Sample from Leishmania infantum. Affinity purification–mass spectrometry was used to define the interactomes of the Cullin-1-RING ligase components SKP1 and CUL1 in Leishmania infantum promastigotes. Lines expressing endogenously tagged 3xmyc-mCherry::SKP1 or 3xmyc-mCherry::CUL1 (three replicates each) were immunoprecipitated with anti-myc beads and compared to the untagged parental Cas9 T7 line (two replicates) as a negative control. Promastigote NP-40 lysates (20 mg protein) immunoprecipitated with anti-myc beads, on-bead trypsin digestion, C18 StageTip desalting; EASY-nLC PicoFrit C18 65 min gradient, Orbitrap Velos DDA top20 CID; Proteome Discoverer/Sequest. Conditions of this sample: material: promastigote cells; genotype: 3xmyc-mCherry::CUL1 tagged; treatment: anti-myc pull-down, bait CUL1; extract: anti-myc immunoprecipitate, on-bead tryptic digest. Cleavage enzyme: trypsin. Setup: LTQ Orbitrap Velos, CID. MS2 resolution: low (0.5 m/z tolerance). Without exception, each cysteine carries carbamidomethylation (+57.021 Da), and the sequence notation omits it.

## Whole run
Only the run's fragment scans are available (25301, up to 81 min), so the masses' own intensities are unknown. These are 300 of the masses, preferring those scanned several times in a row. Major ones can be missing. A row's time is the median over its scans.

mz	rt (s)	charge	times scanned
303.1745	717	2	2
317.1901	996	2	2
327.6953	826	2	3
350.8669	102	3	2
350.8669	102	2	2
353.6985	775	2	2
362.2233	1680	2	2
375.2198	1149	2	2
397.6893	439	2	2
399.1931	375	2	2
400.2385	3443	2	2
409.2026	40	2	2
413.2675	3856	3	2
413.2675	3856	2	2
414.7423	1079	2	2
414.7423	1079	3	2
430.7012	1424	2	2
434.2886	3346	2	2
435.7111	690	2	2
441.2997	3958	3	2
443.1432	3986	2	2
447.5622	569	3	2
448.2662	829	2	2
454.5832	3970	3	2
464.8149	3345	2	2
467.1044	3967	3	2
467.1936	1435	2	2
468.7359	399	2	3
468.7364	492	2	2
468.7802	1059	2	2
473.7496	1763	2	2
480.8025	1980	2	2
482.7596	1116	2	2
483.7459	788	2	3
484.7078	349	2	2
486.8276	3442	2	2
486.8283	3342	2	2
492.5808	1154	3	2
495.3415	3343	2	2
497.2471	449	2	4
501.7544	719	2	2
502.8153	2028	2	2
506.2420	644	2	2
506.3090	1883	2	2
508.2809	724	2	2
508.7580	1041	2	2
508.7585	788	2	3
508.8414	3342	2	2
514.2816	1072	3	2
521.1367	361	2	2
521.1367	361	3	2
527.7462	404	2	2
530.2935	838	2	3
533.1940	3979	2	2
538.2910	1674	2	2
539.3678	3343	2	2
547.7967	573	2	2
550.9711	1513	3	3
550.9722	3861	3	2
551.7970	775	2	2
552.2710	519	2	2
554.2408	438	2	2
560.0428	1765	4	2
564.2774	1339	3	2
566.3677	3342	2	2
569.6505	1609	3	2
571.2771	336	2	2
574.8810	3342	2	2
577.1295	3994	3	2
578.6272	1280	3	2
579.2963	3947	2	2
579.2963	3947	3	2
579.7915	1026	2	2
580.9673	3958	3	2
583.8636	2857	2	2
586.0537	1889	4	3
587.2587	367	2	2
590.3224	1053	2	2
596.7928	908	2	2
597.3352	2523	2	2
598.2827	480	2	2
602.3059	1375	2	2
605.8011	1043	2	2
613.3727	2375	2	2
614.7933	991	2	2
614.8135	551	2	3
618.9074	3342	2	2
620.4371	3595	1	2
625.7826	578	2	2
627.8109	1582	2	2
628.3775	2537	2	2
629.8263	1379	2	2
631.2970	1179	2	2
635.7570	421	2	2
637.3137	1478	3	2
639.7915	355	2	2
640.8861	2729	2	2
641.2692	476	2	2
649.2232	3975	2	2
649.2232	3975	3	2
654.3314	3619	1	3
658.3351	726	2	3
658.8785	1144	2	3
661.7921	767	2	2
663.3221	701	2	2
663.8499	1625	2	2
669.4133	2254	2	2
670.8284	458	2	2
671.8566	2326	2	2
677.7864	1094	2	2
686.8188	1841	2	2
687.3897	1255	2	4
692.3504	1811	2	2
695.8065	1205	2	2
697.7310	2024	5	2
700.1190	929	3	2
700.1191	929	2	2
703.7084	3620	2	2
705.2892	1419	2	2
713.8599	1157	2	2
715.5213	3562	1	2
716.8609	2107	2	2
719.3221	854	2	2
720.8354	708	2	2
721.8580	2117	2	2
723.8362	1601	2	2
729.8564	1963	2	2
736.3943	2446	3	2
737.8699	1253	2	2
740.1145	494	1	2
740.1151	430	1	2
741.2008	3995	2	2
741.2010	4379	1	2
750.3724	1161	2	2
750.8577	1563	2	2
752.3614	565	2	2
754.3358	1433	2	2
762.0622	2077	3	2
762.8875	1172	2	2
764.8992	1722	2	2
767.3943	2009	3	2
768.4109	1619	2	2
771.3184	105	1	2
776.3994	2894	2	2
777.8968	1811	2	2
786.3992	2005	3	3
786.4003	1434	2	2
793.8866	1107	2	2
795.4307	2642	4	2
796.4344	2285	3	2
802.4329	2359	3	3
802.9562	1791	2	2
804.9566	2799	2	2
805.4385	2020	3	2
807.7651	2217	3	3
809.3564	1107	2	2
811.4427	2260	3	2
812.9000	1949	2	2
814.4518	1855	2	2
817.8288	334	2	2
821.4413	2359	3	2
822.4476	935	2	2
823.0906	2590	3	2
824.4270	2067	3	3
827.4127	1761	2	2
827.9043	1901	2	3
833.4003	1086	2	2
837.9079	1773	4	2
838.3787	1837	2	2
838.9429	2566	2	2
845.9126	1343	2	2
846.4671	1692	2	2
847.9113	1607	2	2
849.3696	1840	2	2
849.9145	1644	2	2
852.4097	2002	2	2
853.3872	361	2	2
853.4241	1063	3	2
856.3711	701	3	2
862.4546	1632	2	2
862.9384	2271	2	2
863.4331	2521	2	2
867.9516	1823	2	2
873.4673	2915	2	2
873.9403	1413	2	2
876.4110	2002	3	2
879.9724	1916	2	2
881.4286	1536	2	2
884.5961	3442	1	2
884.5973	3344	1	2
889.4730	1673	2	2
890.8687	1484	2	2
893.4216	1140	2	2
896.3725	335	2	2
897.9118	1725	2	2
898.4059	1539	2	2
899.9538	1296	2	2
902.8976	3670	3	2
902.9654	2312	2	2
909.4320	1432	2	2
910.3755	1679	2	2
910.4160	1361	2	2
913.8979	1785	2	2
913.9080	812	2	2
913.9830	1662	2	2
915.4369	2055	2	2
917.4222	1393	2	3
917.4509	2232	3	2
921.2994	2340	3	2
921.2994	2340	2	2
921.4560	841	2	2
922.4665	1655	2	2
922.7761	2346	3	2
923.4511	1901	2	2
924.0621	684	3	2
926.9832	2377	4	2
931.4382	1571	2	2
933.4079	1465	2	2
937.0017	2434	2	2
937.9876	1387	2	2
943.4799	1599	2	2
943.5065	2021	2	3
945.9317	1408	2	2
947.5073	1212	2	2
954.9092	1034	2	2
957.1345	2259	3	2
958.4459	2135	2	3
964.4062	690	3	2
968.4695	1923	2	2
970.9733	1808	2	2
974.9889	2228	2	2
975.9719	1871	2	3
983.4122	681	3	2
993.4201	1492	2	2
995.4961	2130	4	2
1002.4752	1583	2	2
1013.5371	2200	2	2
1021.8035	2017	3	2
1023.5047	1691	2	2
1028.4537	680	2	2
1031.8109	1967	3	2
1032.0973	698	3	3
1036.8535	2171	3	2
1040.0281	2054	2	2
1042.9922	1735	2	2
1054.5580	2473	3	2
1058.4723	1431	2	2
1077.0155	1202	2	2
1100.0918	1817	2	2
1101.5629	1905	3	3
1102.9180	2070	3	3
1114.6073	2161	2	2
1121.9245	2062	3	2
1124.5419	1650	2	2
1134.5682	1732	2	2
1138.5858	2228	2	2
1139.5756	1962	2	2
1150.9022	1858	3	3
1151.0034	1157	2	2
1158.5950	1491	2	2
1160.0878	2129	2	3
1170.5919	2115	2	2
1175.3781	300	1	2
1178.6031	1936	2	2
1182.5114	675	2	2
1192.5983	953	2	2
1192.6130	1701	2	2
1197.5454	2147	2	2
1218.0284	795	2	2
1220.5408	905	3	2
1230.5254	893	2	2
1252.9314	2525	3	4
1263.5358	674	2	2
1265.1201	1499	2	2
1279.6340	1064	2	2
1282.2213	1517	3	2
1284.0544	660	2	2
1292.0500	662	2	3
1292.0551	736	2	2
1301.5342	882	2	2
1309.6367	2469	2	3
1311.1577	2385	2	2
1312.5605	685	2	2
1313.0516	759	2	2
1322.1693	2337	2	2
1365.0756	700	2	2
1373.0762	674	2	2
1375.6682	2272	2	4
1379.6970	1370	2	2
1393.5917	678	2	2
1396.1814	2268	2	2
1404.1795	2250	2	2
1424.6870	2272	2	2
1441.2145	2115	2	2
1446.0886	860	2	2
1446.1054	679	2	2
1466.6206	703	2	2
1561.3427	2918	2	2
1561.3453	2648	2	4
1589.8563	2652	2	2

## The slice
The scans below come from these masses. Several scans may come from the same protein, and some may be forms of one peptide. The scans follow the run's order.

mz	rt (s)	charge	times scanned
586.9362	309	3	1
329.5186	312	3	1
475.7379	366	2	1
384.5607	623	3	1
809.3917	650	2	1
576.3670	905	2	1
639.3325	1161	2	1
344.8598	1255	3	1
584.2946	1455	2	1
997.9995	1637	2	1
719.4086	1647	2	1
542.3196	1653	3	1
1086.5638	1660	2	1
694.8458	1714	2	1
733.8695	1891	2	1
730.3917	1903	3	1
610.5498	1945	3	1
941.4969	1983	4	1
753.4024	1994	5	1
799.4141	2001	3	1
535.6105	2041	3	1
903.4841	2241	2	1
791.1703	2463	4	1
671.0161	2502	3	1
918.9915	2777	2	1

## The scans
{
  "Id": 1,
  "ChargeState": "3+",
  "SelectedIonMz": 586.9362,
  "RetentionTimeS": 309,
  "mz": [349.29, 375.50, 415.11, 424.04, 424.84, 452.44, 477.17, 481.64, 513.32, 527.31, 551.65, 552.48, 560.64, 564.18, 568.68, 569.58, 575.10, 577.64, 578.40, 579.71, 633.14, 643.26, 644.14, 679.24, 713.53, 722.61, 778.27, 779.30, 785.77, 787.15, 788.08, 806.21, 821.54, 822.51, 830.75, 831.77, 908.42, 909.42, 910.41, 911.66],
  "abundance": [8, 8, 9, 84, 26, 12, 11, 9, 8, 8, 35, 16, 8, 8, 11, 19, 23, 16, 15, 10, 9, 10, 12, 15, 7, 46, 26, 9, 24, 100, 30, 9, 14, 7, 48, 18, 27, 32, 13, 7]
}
Putative peptide: VSESATHEPDTQQSSR (0.99)
Source protein: Hypothetical_protein_-_conserved (LINF_050013800, A0A6L0WIK1)
Assigned peaks: 349.29 (y3); 477.17 (y4); 527.31 (b10++); 568.68 (b11-H2O++); 575.10 (b6); 577.64 (b11++); 643.26 (y11++); 679.24 (y12++); 722.61 (y13++); 787.15 (y14++); 821.54 (y7 or y15-H2O++); 830.75 (y15++)

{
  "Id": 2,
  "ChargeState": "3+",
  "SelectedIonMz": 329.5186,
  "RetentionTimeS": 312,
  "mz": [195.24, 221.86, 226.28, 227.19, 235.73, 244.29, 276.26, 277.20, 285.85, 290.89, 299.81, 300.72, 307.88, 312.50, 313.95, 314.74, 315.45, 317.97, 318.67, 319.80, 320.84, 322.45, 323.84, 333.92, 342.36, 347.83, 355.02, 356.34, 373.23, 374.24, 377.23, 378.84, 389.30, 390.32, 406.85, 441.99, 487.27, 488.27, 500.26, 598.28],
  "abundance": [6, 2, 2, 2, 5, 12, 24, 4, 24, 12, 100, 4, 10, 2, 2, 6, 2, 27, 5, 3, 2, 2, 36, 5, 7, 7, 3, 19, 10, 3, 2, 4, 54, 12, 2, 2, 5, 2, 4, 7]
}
Putative peptide: SREPQITR (0.99)
Source protein: Hypothetical_protein_-_conserved (LINF_300005900, A0A6L0XJ62)
Assigned peaks: 235.73 (b4++); 244.29 (b2); 276.26 (y2); 290.89 (b5-H2O++); 299.81 (b5++); 307.88 (y5++); 323.84 (precursor-H2O+++); 356.34 (b6++); 373.23 (b3); 374.24 (b3 13C); 389.30 (y3); 390.32 (y3 13C); 406.85 (b7++); 598.28 (b5)

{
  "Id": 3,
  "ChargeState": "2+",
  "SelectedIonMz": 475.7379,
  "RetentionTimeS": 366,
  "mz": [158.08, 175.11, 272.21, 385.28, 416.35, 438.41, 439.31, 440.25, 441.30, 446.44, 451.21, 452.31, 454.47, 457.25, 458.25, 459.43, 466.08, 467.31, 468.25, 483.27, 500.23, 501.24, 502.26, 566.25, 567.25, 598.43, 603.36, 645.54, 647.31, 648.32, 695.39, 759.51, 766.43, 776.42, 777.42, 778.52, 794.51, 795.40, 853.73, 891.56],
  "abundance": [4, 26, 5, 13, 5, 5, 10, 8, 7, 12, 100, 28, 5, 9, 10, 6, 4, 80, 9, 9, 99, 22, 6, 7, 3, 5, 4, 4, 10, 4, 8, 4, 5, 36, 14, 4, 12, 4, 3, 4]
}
Putative peptide: RVEDFER (0.99)
Source protein: Hypothetical_protein_-_conserved (LINF_300005900, A0A6L0XJ62)
Assigned peaks: 158.08 (y1-NH3); 175.11 (y1); 385.28 (b3); 451.21 (y3); 452.31 (y3 13C); 483.27 (b4-NH3); 500.23 (b4); 501.24 (b4 13C); 566.25 (y4); 567.25 (y4 13C); 647.31 (b5); 648.32 (b5 13C); 695.39 (y5); 776.42 (b6); 777.42 (b6 13C); 794.51 (y6); 795.40 (y6 13C)

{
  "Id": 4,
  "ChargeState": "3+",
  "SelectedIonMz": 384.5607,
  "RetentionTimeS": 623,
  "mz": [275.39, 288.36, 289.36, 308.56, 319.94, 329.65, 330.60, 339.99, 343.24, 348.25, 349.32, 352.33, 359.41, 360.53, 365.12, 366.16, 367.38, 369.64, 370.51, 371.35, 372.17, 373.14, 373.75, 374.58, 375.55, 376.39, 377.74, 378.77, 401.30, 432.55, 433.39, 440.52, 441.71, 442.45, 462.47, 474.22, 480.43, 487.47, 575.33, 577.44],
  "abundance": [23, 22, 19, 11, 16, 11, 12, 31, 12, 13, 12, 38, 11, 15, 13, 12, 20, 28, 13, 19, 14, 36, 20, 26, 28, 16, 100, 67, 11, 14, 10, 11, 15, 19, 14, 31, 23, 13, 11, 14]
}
Putative peptide: IRPPITNANR (0.98)
Source protein: FACT complex subunit (LINF_290005100, A0A6L0XJN6)
Assigned peaks: 288.36 (y5++); 339.99 (b6++); 367.38 (b3); 432.55 (b8++); 474.22 (y4); 575.33 (y5); 577.44 (b5)

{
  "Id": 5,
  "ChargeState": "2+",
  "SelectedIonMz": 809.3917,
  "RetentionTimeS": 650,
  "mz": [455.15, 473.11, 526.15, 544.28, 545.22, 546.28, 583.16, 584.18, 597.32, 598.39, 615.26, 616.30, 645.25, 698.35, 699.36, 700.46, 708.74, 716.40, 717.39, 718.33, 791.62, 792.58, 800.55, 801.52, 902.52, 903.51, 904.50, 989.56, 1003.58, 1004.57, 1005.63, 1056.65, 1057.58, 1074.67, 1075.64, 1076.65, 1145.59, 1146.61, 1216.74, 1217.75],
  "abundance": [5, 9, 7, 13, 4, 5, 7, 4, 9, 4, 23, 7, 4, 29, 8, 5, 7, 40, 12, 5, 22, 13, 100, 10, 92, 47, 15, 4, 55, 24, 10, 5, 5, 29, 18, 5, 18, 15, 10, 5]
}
Putative peptide: ADSGAAAATPSTVNEAGK (0.90)
Source protein: 2-oxoisovalerate dehydrogenase subunit alpha (LINF_210022900, A0A6L0XNG6)
Assigned peaks: 455.15 (b6-H2O); 473.11 (b6); 526.15 (b7-H2O); 544.28 (b7); 545.22 (b7 13C); 597.32 (b8-H2O); 598.39 (b8-H2O 13C); 615.26 (b8); 616.30 (b8 13C); 698.35 (b9-H2O); 699.36 (b9-H2O 13C); 716.40 (b9); 717.39 (b9 13C); 800.55 (precursor-H2O++); 902.52 (y9); 903.51 (y9 13C); 1003.58 (y10); 1004.57 (y10 13C); 1056.65 (y11-H2O); 1074.67 (y11); 1075.64 (y11 13C); 1145.59 (y12); 1146.61 (y12 13C); 1216.74 (y13); 1217.75 (y13 13C)

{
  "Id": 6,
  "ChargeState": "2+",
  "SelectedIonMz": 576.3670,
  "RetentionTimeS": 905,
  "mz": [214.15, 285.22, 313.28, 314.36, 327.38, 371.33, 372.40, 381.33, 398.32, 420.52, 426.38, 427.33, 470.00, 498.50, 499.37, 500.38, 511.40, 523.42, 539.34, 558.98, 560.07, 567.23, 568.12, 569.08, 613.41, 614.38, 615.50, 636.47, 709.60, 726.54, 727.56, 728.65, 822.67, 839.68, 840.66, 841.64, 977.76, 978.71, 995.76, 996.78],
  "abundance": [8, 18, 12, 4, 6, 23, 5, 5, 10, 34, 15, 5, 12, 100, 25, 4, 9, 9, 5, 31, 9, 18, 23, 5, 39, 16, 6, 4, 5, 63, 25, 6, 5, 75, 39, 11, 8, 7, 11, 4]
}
Putative peptide: GVGVIINKPVR (0.99)
Source protein: 60S_ribosomal_protein_L21_-_putative (LINF_160009700, A0A6L0X5K4)
Assigned peaks: 214.15 (b3); 285.22 (a4); 313.28 (b4); 371.33 (y3); 372.40 (y3 13C); 398.32 (a5); 420.52 (y7++); 426.38 (b5); 427.33 (b5 13C); 470.00 (y8++); 498.50 (y9++); 499.37 (y4); 500.38 (y4 13C); 511.40 (a6); 567.23 (precursor-H2O++); 613.41 (y5); 614.38 (y5 13C); 636.47 (b7-NH3); 709.60 (y6-NH3); 726.54 (y6); 727.56 (y6 13C); 822.67 (y7-NH3); 839.68 (y7); 840.66 (y7 13C); 995.76 (y9); 996.78 (y9 13C)

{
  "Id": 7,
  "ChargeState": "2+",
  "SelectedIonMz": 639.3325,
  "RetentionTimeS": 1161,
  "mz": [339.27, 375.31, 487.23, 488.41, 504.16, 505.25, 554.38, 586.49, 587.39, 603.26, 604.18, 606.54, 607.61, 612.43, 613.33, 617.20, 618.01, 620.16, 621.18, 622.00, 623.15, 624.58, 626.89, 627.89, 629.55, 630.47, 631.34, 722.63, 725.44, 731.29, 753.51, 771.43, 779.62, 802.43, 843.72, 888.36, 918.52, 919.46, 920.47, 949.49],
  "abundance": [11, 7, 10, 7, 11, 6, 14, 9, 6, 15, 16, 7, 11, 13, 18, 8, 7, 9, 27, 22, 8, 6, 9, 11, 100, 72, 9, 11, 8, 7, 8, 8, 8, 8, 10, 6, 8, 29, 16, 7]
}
Putative peptide: GLSAM(ox)AQVESLR (0.99)
Source protein: 40S ribosomal protein S3 (LINF_150017600, A0A6L0WV50)
Assigned peaks: 375.31 (y3); 487.23 (y4-NH3); 504.16 (y4); 554.38 (y10++); 603.26 (y5); 731.29 (y6); 802.43 (y7); 949.49 (y8)

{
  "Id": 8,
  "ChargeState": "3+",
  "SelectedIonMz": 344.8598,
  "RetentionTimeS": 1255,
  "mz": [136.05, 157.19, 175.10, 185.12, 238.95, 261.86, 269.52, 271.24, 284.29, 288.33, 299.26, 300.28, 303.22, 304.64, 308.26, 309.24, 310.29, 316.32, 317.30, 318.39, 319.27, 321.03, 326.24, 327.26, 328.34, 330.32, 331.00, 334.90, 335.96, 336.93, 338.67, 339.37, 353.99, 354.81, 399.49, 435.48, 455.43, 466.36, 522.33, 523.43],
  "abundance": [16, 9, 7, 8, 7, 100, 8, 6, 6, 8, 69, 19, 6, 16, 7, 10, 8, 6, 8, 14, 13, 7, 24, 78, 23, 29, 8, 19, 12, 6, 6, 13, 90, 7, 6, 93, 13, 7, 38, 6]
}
Putative peptide: YYALPHLR (0.99)
Source protein: Hypothetical_protein_-_conserved (LINF_320029200, A0A6L0XP47)
Assigned peaks: 157.19 (y1-H2O); 261.86 (y4++); 271.24 (y2-NH3); 288.33 (y2); 299.26 (a2); 304.64 (b5++); 309.24 (b2-H2O); 318.39 (y5++); 327.26 (b2); 353.99 (y6++); 435.48 (y7++); 522.33 (y4); 523.43 (y4 13C)

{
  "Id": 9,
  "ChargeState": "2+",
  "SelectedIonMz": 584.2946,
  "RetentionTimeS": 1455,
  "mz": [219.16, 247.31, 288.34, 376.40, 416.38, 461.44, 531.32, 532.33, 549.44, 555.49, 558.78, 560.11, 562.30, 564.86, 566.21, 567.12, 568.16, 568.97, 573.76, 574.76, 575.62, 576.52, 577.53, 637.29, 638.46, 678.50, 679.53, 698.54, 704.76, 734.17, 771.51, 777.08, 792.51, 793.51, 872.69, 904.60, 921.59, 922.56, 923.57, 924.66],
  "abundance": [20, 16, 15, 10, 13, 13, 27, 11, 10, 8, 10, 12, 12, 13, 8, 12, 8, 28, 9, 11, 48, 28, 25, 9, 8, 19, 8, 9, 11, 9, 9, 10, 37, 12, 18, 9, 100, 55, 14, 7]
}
Putative peptide: FVENFDQLR (0.99)
Source protein: Glutaminyl_cyclase_-_putative (LINF_050014700, A0A6L0WHU8)
Assigned peaks: 247.31 (b2); 288.34 (y2); 376.40 (b3); 416.38 (y3); 461.44 (y7++); 531.32 (y4); 532.33 (y4 13C); 575.62 (precursor-H2O++); 637.29 (b5); 678.50 (y5); 679.53 (y5 13C); 792.51 (y6); 793.51 (y6 13C); 921.59 (y7); 922.56 (y7 13C)

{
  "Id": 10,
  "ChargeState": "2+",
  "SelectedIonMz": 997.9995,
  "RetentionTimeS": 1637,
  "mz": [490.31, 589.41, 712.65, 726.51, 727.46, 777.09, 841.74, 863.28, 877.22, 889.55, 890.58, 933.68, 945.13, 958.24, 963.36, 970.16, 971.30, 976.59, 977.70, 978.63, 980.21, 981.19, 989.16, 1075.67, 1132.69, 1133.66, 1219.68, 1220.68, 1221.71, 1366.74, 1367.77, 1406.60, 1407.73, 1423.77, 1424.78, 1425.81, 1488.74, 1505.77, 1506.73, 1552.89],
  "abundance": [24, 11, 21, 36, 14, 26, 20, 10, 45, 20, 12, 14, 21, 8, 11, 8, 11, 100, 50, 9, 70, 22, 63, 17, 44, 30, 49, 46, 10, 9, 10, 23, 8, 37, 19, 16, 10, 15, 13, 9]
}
Putative peptide: ELAEEGFSGVSYHVTTLR (0.99)
Source protein: 40S ribosomal protein S3 (LINF_150017600, A0A6L0WV50)
Assigned peaks: 490.31 (y4); 589.41 (y5); 712.65 (y13++); 726.51 (y6); 727.46 (y6 13C); 777.09 (y14++); 841.74 (y15++); 877.22 (y16++); 889.55 (y7); 890.58 (y7 13C); 933.68 (y17++); 976.59 (y8); 977.70 (y8 13C); 989.16 (precursor-H2O++); 1075.67 (y9); 1132.69 (y10); 1133.66 (y10 13C); 1219.68 (y11); 1220.68 (y11 13C); 1366.74 (y12); 1406.60 (b13); 1407.73 (b13 13C); 1423.77 (y13); 1424.78 (y13 13C); 1505.77 (b14); 1506.73 (b14 13C); 1552.89 (y14)

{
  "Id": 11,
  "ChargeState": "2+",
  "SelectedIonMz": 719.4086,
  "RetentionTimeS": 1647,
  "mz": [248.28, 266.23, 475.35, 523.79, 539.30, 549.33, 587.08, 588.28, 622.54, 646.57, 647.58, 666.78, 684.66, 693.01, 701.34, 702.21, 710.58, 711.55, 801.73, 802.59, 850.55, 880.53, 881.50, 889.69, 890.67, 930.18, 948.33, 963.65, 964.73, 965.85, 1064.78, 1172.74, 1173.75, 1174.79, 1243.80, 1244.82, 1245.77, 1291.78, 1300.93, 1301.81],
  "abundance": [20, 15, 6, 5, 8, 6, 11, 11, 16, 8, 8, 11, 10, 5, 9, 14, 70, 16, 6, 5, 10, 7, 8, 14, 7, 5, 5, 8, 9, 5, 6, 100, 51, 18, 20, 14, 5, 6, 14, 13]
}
Putative peptide: HGAPSVSTILTNIK (0.99)
Source protein: 60S_ribosomal_protein_L21_-_putative (LINF_160009700, A0A6L0X5K4)
Assigned peaks: 248.28 (b3-H2O); 266.23 (b3); 475.35 (y4); 549.33 (b6); 587.08 (y11++); 622.54 (y12++); 646.57 (b13++); 710.58 (precursor-H2O++); 850.55 (b9); 889.69 (y8); 890.67 (y8 13C); 963.65 (b10); 1064.78 (b11); 1172.74 (y11); 1173.75 (y11 13C); 1243.80 (y12); 1244.82 (y12 13C); 1291.78 (b13); 1300.93 (y13); 1301.81 (y13 13C)

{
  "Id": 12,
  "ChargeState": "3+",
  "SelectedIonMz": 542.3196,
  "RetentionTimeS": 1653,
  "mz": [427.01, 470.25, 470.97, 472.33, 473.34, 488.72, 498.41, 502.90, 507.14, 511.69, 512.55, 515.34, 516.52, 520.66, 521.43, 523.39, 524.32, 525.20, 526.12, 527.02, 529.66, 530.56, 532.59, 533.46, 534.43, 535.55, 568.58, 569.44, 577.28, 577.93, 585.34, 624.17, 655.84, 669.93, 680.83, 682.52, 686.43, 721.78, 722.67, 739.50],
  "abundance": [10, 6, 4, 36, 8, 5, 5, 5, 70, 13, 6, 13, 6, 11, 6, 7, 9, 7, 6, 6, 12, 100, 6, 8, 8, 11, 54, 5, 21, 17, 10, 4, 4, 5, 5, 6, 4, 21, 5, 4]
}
Putative peptide: RLPTGTLLSTIPEAR (0.90)
Source protein: 2-oxoisovalerate dehydrogenase subunit alpha (LINF_210022900, A0A6L0XNG6)
Assigned peaks: 427.01 (b8++); 472.33 (y4); 473.34 (y4 13C); 520.66 (b10++); 568.58 (b11-H2O++); 577.28 (b11++); 585.34 (y5); 686.43 (y6); 739.50 (b7)

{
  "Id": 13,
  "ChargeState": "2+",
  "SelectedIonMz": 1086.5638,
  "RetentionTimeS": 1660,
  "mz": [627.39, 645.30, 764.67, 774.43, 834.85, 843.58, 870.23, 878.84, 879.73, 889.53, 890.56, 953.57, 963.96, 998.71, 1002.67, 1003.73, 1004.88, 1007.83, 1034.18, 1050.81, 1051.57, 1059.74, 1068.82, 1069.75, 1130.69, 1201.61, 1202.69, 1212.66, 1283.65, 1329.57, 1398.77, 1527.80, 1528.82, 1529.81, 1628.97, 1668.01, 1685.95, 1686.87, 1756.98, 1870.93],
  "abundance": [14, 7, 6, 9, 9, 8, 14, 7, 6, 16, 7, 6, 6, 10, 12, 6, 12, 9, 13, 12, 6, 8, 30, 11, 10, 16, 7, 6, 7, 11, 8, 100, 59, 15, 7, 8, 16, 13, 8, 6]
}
Putative peptide: ASSGIAGTPTQAQIDSGVLDGVK (0.99)
Source protein: Flavoprotein_subunit-like_protein (LINF_070013900, A0A6L0WII9)
Assigned peaks: 627.39 (b8-H2O); 645.30 (b8); 764.67 (y15++); 774.43 (y8); 870.23 (y18-H2O++); 889.53 (y9); 890.56 (y9 13C); 953.57 (b11-H2O); 998.71 (y21-H2O++); 1002.67 (y10); 1003.73 (y10 13C); 1007.83 (y21++); 1130.69 (y11); 1201.61 (y12); 1202.69 (y12 13C); 1283.65 (b14); 1329.57 (y13); 1398.77 (b15); 1527.80 (y15); 1528.82 (y15 13C); 1628.97 (y16); 1668.01 (y17-H2O); 1685.95 (y17); 1686.87 (y17 13C); 1756.98 (y18)

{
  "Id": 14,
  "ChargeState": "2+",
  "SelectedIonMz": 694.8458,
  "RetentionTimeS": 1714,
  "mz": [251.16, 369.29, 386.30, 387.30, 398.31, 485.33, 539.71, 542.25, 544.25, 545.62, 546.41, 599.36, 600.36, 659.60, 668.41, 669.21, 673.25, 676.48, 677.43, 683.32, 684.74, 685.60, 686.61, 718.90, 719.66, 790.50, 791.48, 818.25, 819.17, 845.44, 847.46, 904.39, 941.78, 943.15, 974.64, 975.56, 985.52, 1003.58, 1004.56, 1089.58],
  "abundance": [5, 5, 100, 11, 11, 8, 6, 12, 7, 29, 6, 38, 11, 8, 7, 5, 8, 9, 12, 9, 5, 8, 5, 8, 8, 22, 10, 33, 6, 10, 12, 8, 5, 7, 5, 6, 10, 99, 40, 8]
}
Putative peptide: DALDEFVGGVPNR (0.99)
Source protein: Glutaminyl_cyclase_-_putative (LINF_050014700, A0A6L0WHU8)
Assigned peaks: 369.29 (y3-NH3); 386.30 (y3); 387.30 (y3 13C); 485.33 (y4); 542.25 (y5); 544.25 (b5); 545.62 (y10++); 599.36 (y6); 600.36 (y6 13C); 673.25 (b6-H2O); 790.50 (b7); 791.48 (b7 13C); 845.44 (y8); 847.46 (b8); 904.39 (b9); 974.64 (y9); 975.56 (a10); 985.52 (b10-H2O); 1003.58 (b10); 1004.56 (b10 13C); 1089.58 (y10)

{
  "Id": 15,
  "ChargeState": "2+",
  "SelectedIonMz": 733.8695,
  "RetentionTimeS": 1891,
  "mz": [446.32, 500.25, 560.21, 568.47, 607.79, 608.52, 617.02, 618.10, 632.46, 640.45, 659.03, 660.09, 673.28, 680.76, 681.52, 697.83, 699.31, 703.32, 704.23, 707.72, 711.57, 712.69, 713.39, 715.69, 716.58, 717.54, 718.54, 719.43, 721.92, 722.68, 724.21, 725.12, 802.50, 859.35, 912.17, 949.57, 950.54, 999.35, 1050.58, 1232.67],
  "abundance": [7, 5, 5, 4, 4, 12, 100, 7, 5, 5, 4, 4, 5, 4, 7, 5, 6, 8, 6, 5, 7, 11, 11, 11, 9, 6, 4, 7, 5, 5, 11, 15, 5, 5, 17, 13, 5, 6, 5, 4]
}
Putative peptide: SFPSVFELNSPSR (0.99)
Source protein: Hypothetical_protein_-_conserved (LINF_300012700, A0A6L0XVN6)
Assigned peaks: 446.32 (y4); 500.25 (b5-H2O); 560.21 (y5); 568.47 (y10++); 617.02 (y11++); 725.12 (precursor-H2O++); 802.50 (y7); 949.57 (y8); 950.54 (y8 13C); 1232.67 (y11)

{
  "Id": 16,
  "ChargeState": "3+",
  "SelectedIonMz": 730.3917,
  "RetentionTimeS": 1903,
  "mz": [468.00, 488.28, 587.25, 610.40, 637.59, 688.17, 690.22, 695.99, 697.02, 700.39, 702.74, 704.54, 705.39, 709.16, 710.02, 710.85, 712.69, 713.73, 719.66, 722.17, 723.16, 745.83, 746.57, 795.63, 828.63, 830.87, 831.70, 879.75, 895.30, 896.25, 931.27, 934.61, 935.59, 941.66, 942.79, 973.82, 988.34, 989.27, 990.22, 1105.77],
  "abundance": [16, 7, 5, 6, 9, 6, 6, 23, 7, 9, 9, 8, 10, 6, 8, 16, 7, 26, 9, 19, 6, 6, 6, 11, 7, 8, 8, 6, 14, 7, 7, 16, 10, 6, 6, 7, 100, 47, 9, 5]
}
Putative peptide: TLGEQAVSAIGDIPSLPANAHK (0.90)
Source protein: Hypothetical_protein (LINF_330005100, A0A6L0XNU8)
Assigned peaks: 468.00 (y9++); 610.40 (y12++); 637.59 (y6); 702.74 (y14++); 745.83 (y15++); 795.63 (y16++); 830.87 (y17++); 895.30 (y18++); 934.61 (y9); 935.59 (y9 13C); 988.34 (y20++)

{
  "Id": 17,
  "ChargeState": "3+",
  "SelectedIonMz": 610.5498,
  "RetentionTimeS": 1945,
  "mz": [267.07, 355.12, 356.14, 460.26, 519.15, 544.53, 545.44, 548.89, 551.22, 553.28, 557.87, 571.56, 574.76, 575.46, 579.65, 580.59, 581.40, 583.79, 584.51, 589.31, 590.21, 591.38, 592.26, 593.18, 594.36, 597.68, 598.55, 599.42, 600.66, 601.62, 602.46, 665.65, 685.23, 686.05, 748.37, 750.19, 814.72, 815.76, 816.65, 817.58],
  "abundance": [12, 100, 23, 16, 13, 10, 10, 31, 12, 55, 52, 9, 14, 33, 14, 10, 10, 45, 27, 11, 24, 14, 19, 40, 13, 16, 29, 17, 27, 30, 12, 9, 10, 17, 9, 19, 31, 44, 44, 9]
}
Putative peptide: no peptide assigned

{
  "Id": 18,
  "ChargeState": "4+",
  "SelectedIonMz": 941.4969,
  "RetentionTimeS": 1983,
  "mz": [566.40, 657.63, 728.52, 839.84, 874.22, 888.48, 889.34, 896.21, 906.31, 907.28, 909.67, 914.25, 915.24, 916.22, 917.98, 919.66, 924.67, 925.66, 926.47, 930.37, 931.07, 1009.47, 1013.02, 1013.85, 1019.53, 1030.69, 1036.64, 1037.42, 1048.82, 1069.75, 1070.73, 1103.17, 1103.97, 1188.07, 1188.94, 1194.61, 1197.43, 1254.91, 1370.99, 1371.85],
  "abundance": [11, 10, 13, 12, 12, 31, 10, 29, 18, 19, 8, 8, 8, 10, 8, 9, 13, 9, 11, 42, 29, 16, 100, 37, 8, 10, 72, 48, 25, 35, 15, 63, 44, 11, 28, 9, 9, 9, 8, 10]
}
Putative peptide: VDK(gg)TVAPSTCSKPTCPPPELLGGPSVFIFPPKPK (0.65); else VDKTVAPSTCSK(gg)PTCPPPELLGGPSVFIFPPKPK (0.15)
The fragments leave the site open.
Assigned peaks (first sequence): 566.40 (y5); 657.63 (b5 or y12++); 728.52 (b6); 874.22 (b15++); 917.98 (y25+++); 931.07 (b26+++); 1009.47 (y19++); 1013.02 (y28+++); 1019.53 (b18++); 1036.64 (y29+++); 1103.17 (y31+++); 1188.07 (y22++ or b21-H2O++); 1197.43 (b21++); 1370.99 (y13); 1371.85 (b12-NH3)

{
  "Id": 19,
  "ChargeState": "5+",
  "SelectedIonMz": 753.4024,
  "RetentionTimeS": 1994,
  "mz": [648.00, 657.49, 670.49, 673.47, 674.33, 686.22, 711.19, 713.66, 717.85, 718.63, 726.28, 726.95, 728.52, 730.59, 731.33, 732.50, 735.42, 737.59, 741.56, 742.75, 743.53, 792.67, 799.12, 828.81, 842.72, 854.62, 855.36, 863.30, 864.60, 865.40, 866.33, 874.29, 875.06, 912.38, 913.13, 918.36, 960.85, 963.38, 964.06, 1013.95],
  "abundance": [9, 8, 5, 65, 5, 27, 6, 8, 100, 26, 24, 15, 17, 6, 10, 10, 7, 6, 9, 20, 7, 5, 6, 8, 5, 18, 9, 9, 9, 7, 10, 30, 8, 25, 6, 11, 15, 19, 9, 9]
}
Putative peptide: VDK(gg)TVAPSTCSKPTCPPPELLGGPSVFIFPPKPK (0.50); else VDKTVAPSTCSK(gg)PTCPPPELLGGPSVFIFPPKPK (0.35)
The fragments leave the site open.
Assigned peaks (first sequence): 657.49 (b5); 673.47 (y19+++); 686.22 (y13++ or b12-H2O++); 713.66 (y6); 728.52 (b6); 742.75 (y14++); 874.29 (b15++); 912.38 (y17++ or b8); 960.85 (y18++)

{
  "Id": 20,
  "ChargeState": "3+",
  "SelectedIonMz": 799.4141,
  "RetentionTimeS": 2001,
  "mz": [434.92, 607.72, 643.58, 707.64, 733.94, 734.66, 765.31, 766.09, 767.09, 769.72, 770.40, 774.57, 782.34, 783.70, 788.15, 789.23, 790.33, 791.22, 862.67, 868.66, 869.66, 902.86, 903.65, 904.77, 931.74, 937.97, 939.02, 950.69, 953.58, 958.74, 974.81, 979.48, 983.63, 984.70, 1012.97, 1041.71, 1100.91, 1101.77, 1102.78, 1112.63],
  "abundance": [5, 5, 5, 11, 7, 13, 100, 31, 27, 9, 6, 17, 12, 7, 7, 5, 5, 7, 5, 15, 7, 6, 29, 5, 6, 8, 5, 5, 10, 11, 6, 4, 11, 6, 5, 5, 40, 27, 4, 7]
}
Putative peptide: VPPEVGVHDPWAEDPVDVAVIR (0.90)
Source protein: Glutaminyl_cyclase_-_putative (LINF_050014700, A0A6L0WHU8)
Assigned peaks: 434.92 (y8++); 707.64 (b13++); 733.94 (y13++); 765.31 (b14++); 868.66 (y8); 869.66 (y8 13C); 937.97 (y17++); 983.63 (y9); 984.70 (y9 13C); 1100.91 (y20++); 1112.63 (y10)

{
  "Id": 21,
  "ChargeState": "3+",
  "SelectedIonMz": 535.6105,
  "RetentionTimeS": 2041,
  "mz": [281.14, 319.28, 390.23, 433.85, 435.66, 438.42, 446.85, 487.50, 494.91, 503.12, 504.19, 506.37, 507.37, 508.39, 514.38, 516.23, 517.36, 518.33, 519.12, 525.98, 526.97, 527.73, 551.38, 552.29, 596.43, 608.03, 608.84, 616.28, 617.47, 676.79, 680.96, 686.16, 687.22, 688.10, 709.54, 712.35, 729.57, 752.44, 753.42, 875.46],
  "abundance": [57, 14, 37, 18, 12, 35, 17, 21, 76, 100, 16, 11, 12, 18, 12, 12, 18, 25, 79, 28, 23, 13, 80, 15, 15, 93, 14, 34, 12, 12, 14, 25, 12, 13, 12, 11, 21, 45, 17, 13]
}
Putative peptide: HDGASPFYLLLNEK via the M+1 peak (0.90)
Source protein: Flavoprotein_subunit-like_protein (LINF_070013900, A0A6L0WII9)
Assigned peaks: 390.23 (y3); 438.42 (b8++); 446.85 (y7++); 494.91 (b9++); 503.12 (y4); 504.19 (y4 13C); 551.38 (b10++); 608.03 (b11++); 616.28 (y5); 617.47 (y5 13C); 676.79 (y12++); 712.35 (b7); 729.57 (y6 or b13++); 875.46 (b8 or y7-NH3)

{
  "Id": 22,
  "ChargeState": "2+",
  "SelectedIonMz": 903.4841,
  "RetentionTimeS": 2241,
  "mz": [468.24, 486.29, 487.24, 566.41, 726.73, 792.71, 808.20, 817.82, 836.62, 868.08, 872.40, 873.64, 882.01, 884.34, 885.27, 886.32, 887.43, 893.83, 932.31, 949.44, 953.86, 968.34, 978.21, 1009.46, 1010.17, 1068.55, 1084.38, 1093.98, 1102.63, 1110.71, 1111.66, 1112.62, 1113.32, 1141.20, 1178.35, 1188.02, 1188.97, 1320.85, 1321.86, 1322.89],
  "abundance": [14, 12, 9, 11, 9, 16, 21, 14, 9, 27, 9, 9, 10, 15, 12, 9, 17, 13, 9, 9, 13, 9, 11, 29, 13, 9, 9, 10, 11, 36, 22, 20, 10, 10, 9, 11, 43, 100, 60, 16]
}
Putative peptide: unknown

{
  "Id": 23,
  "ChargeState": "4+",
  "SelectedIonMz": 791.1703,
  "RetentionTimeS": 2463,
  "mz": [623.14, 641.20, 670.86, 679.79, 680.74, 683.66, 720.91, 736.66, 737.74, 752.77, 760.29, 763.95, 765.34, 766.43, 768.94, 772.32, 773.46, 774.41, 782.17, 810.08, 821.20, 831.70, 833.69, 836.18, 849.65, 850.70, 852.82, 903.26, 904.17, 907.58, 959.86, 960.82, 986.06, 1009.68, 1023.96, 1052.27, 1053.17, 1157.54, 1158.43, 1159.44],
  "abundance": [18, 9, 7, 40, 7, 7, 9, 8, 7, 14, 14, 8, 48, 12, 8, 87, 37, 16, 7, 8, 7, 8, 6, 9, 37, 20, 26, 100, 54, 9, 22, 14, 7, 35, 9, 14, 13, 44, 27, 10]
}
Putative peptide: APLAIGNVLPLGQITEGCIVCNVEAKPGDR (0.90)
Source protein: Putative 60S ribosomal protein L2 (LINJ_32_4050, A4I8K8)
Assigned peaks: 623.14 (y11++ or b13++); 720.91 (b15-H2O++); 736.66 (b8); 772.32 (y7); 773.46 (y7 13C); 849.65 (b9); 850.70 (b9 13C); 852.82 (y15++); 903.26 (b18++ or y16++); 959.86 (b19++ or y17++); 1023.96 (y18++); 1052.27 (y19++); 1157.54 (y21++)

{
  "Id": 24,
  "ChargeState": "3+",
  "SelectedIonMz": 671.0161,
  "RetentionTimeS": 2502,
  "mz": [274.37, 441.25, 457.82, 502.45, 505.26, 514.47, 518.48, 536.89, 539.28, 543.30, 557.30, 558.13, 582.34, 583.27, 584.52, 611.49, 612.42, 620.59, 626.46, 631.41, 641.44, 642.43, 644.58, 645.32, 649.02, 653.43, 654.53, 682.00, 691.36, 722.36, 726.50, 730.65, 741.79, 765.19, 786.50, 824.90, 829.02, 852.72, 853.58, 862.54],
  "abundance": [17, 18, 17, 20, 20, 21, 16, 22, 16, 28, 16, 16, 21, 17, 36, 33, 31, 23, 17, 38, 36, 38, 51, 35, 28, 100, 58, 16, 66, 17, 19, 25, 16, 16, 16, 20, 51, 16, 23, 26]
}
Putative peptide: SAEELSQHVWNVITELR (0.90)
Source protein: 1-acyl-sn-glycerol-3-phosphateacyltransferase-like_protein_-_putative (LINF_320025500, A0A6L0XWZ9)
Assigned peaks: 518.48 (y4); 584.52 (b10++); 631.41 (y5); 641.44 (b11++); 642.43 (y16+++); 682.00 (b12-H2O++); 730.65 (y6); 741.79 (y12++); 853.58 (b15-H2O++ or y14-H2O++); 862.54 (b15++ or y14++)

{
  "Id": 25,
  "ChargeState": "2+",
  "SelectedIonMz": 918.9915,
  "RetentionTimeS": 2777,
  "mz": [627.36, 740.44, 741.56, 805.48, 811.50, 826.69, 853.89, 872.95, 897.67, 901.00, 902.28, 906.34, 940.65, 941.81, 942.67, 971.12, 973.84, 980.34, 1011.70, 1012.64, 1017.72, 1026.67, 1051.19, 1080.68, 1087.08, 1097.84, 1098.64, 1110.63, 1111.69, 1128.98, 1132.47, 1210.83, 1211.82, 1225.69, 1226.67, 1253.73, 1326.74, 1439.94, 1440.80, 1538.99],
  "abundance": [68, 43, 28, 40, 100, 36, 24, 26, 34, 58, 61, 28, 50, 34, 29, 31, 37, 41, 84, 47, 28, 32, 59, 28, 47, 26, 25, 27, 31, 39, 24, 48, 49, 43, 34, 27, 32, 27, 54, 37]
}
Putative peptide: NIAVLTDVAEALTESYK (0.90)
Source protein: Glutaminyl_cyclase_-_putative (LINF_050014700, A0A6L0WHU8)
Assigned peaks: 627.36 (y5); 740.44 (y6); 805.48 (y15++); 811.50 (y7); 826.69 (b8); 897.67 (b9); 940.65 (y8); 941.81 (y8 13C); 1011.70 (y9); 1012.64 (y9 13C); 1026.67 (b10); 1080.68 (b11-NH3); 1097.84 (b11); 1110.63 (y10); 1210.83 (b12); 1225.69 (y11); 1226.67 (y11 13C); 1326.74 (y12); 1439.94 (y13); 1440.80 (b14); 1538.99 (y14)

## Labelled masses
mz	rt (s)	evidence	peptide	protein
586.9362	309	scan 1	VSESATHEPDTQQSSR	Hypothetical_protein_-_conserved (A0A6L0WIK1)
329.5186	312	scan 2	SREPQITR	Hypothetical_protein_-_conserved (A0A6L0XJ62)
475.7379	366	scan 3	RVEDFER	Hypothetical_protein_-_conserved (A0A6L0XJ62)
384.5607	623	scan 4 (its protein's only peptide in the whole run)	IRPPITNANR	FACT complex subunit (A0A6L0XJN6) (rests on one peptide)
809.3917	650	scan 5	ADSGAAAATPSTVNEAGK	2-oxoisovalerate dehydrogenase subunit alpha (A0A6L0XNG6)
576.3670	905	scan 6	GVGVIINKPVR	60S_ribosomal_protein_L21_-_putative (A0A6L0X5K4)
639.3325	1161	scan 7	GLSAM(ox)AQVESLR	40S ribosomal protein S3 (A0A6L0WV50)
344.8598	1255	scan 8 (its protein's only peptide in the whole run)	YYALPHLR	Hypothetical_protein_-_conserved (A0A6L0XP47) (rests on one peptide)
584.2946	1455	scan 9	FVENFDQLR	Glutaminyl_cyclase_-_putative (A0A6L0WHU8)
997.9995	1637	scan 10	ELAEEGFSGVSYHVTTLR	40S ribosomal protein S3 (A0A6L0WV50)
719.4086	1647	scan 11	HGAPSVSTILTNIK	60S_ribosomal_protein_L21_-_putative (A0A6L0X5K4)
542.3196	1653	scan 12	RLPTGTLLSTIPEAR	2-oxoisovalerate dehydrogenase subunit alpha (A0A6L0XNG6)
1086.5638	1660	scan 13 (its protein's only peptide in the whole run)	ASSGIAGTPTQAQIDSGVLDGVK	Flavoprotein_subunit-like_protein (A0A6L0WII9) (rests on one peptide)
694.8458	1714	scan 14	DALDEFVGGVPNR	Glutaminyl_cyclase_-_putative (A0A6L0WHU8)
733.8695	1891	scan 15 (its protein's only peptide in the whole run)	SFPSVFELNSPSR	Hypothetical_protein_-_conserved (A0A6L0XVN6) (rests on one peptide)
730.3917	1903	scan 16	TLGEQAVSAIGDIPSLPANAHK	Hypothetical_protein (A0A6L0XNU8)
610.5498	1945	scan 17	no label	-
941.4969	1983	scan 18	VDK(gg)TVAPSTCSKPTCPPPELLGGPSVFIFPPKPK (uncertain)	-
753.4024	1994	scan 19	VDK(gg)TVAPSTCSKPTCPPPELLGGPSVFIFPPKPK (site uncertain)	-
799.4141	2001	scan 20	VPPEVGVHDPWAEDPVDVAVIR	Glutaminyl_cyclase_-_putative (A0A6L0WHU8)
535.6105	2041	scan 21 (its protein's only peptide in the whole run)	HDGASPFYLLLNEK via the M+1 peak	Flavoprotein_subunit-like_protein (A0A6L0WII9) (rests on one peptide)
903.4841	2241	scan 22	no label	-
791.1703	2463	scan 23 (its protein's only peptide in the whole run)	APLAIGNVLPLGQITEGCIVCNVEAKPGDR	Putative 60S ribosomal protein L2 (A4I8K8) (rests on one peptide)
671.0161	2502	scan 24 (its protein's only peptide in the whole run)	SAEELSQHVWNVITELR	1-acyl-sn-glycerol-3-phosphateacyltransferase-like_protein_-_putative (A0A6L0XWZ9) (rests on one peptide)
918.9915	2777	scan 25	NIAVLTDVAEALTESYK	Glutaminyl_cyclase_-_putative (A0A6L0WHU8)

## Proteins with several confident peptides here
- Scans 2 and 3: 2 peptides of Hypothetical_protein_-_conserved (LINF_300005900, A0A6L0XJ62). These scans cover residues 99-105 and 202-209 of its 221 residues.
- Scans 5 and 12: 2 peptides of 2-oxoisovalerate dehydrogenase subunit alpha (LINF_210022900, A0A6L0XNG6). These scans cover residues 76-93 and 252-266 of its 479 residues.
- Scans 6 and 11: 2 peptides of 60S_ribosomal_protein_L21_-_putative (LINF_160009700, A0A6L0X5K4). These scans cover residues 22-35 and 71-81 of its 159 residues.
- Scans 7 and 10: 2 peptides of 40S ribosomal protein S3 (LINF_150017600, A0A6L0WV50). These scans cover residues 27-44 and 94-105 of its 219 residues.
- Scans 9, 14, 20 and 25: 4 peptides of Glutaminyl_cyclase_-_putative (LINF_050014700, A0A6L0WHU8). These scans cover residues 97-118, 352-364, 489-505 and 790-798 of its 907 residues.
- Scans 13 and 21: 2 peptides of Flavoprotein_subunit-like_protein (LINF_070013900, A0A6L0WII9). These scans cover residues 54-76 and 323-336 of its 671 residues.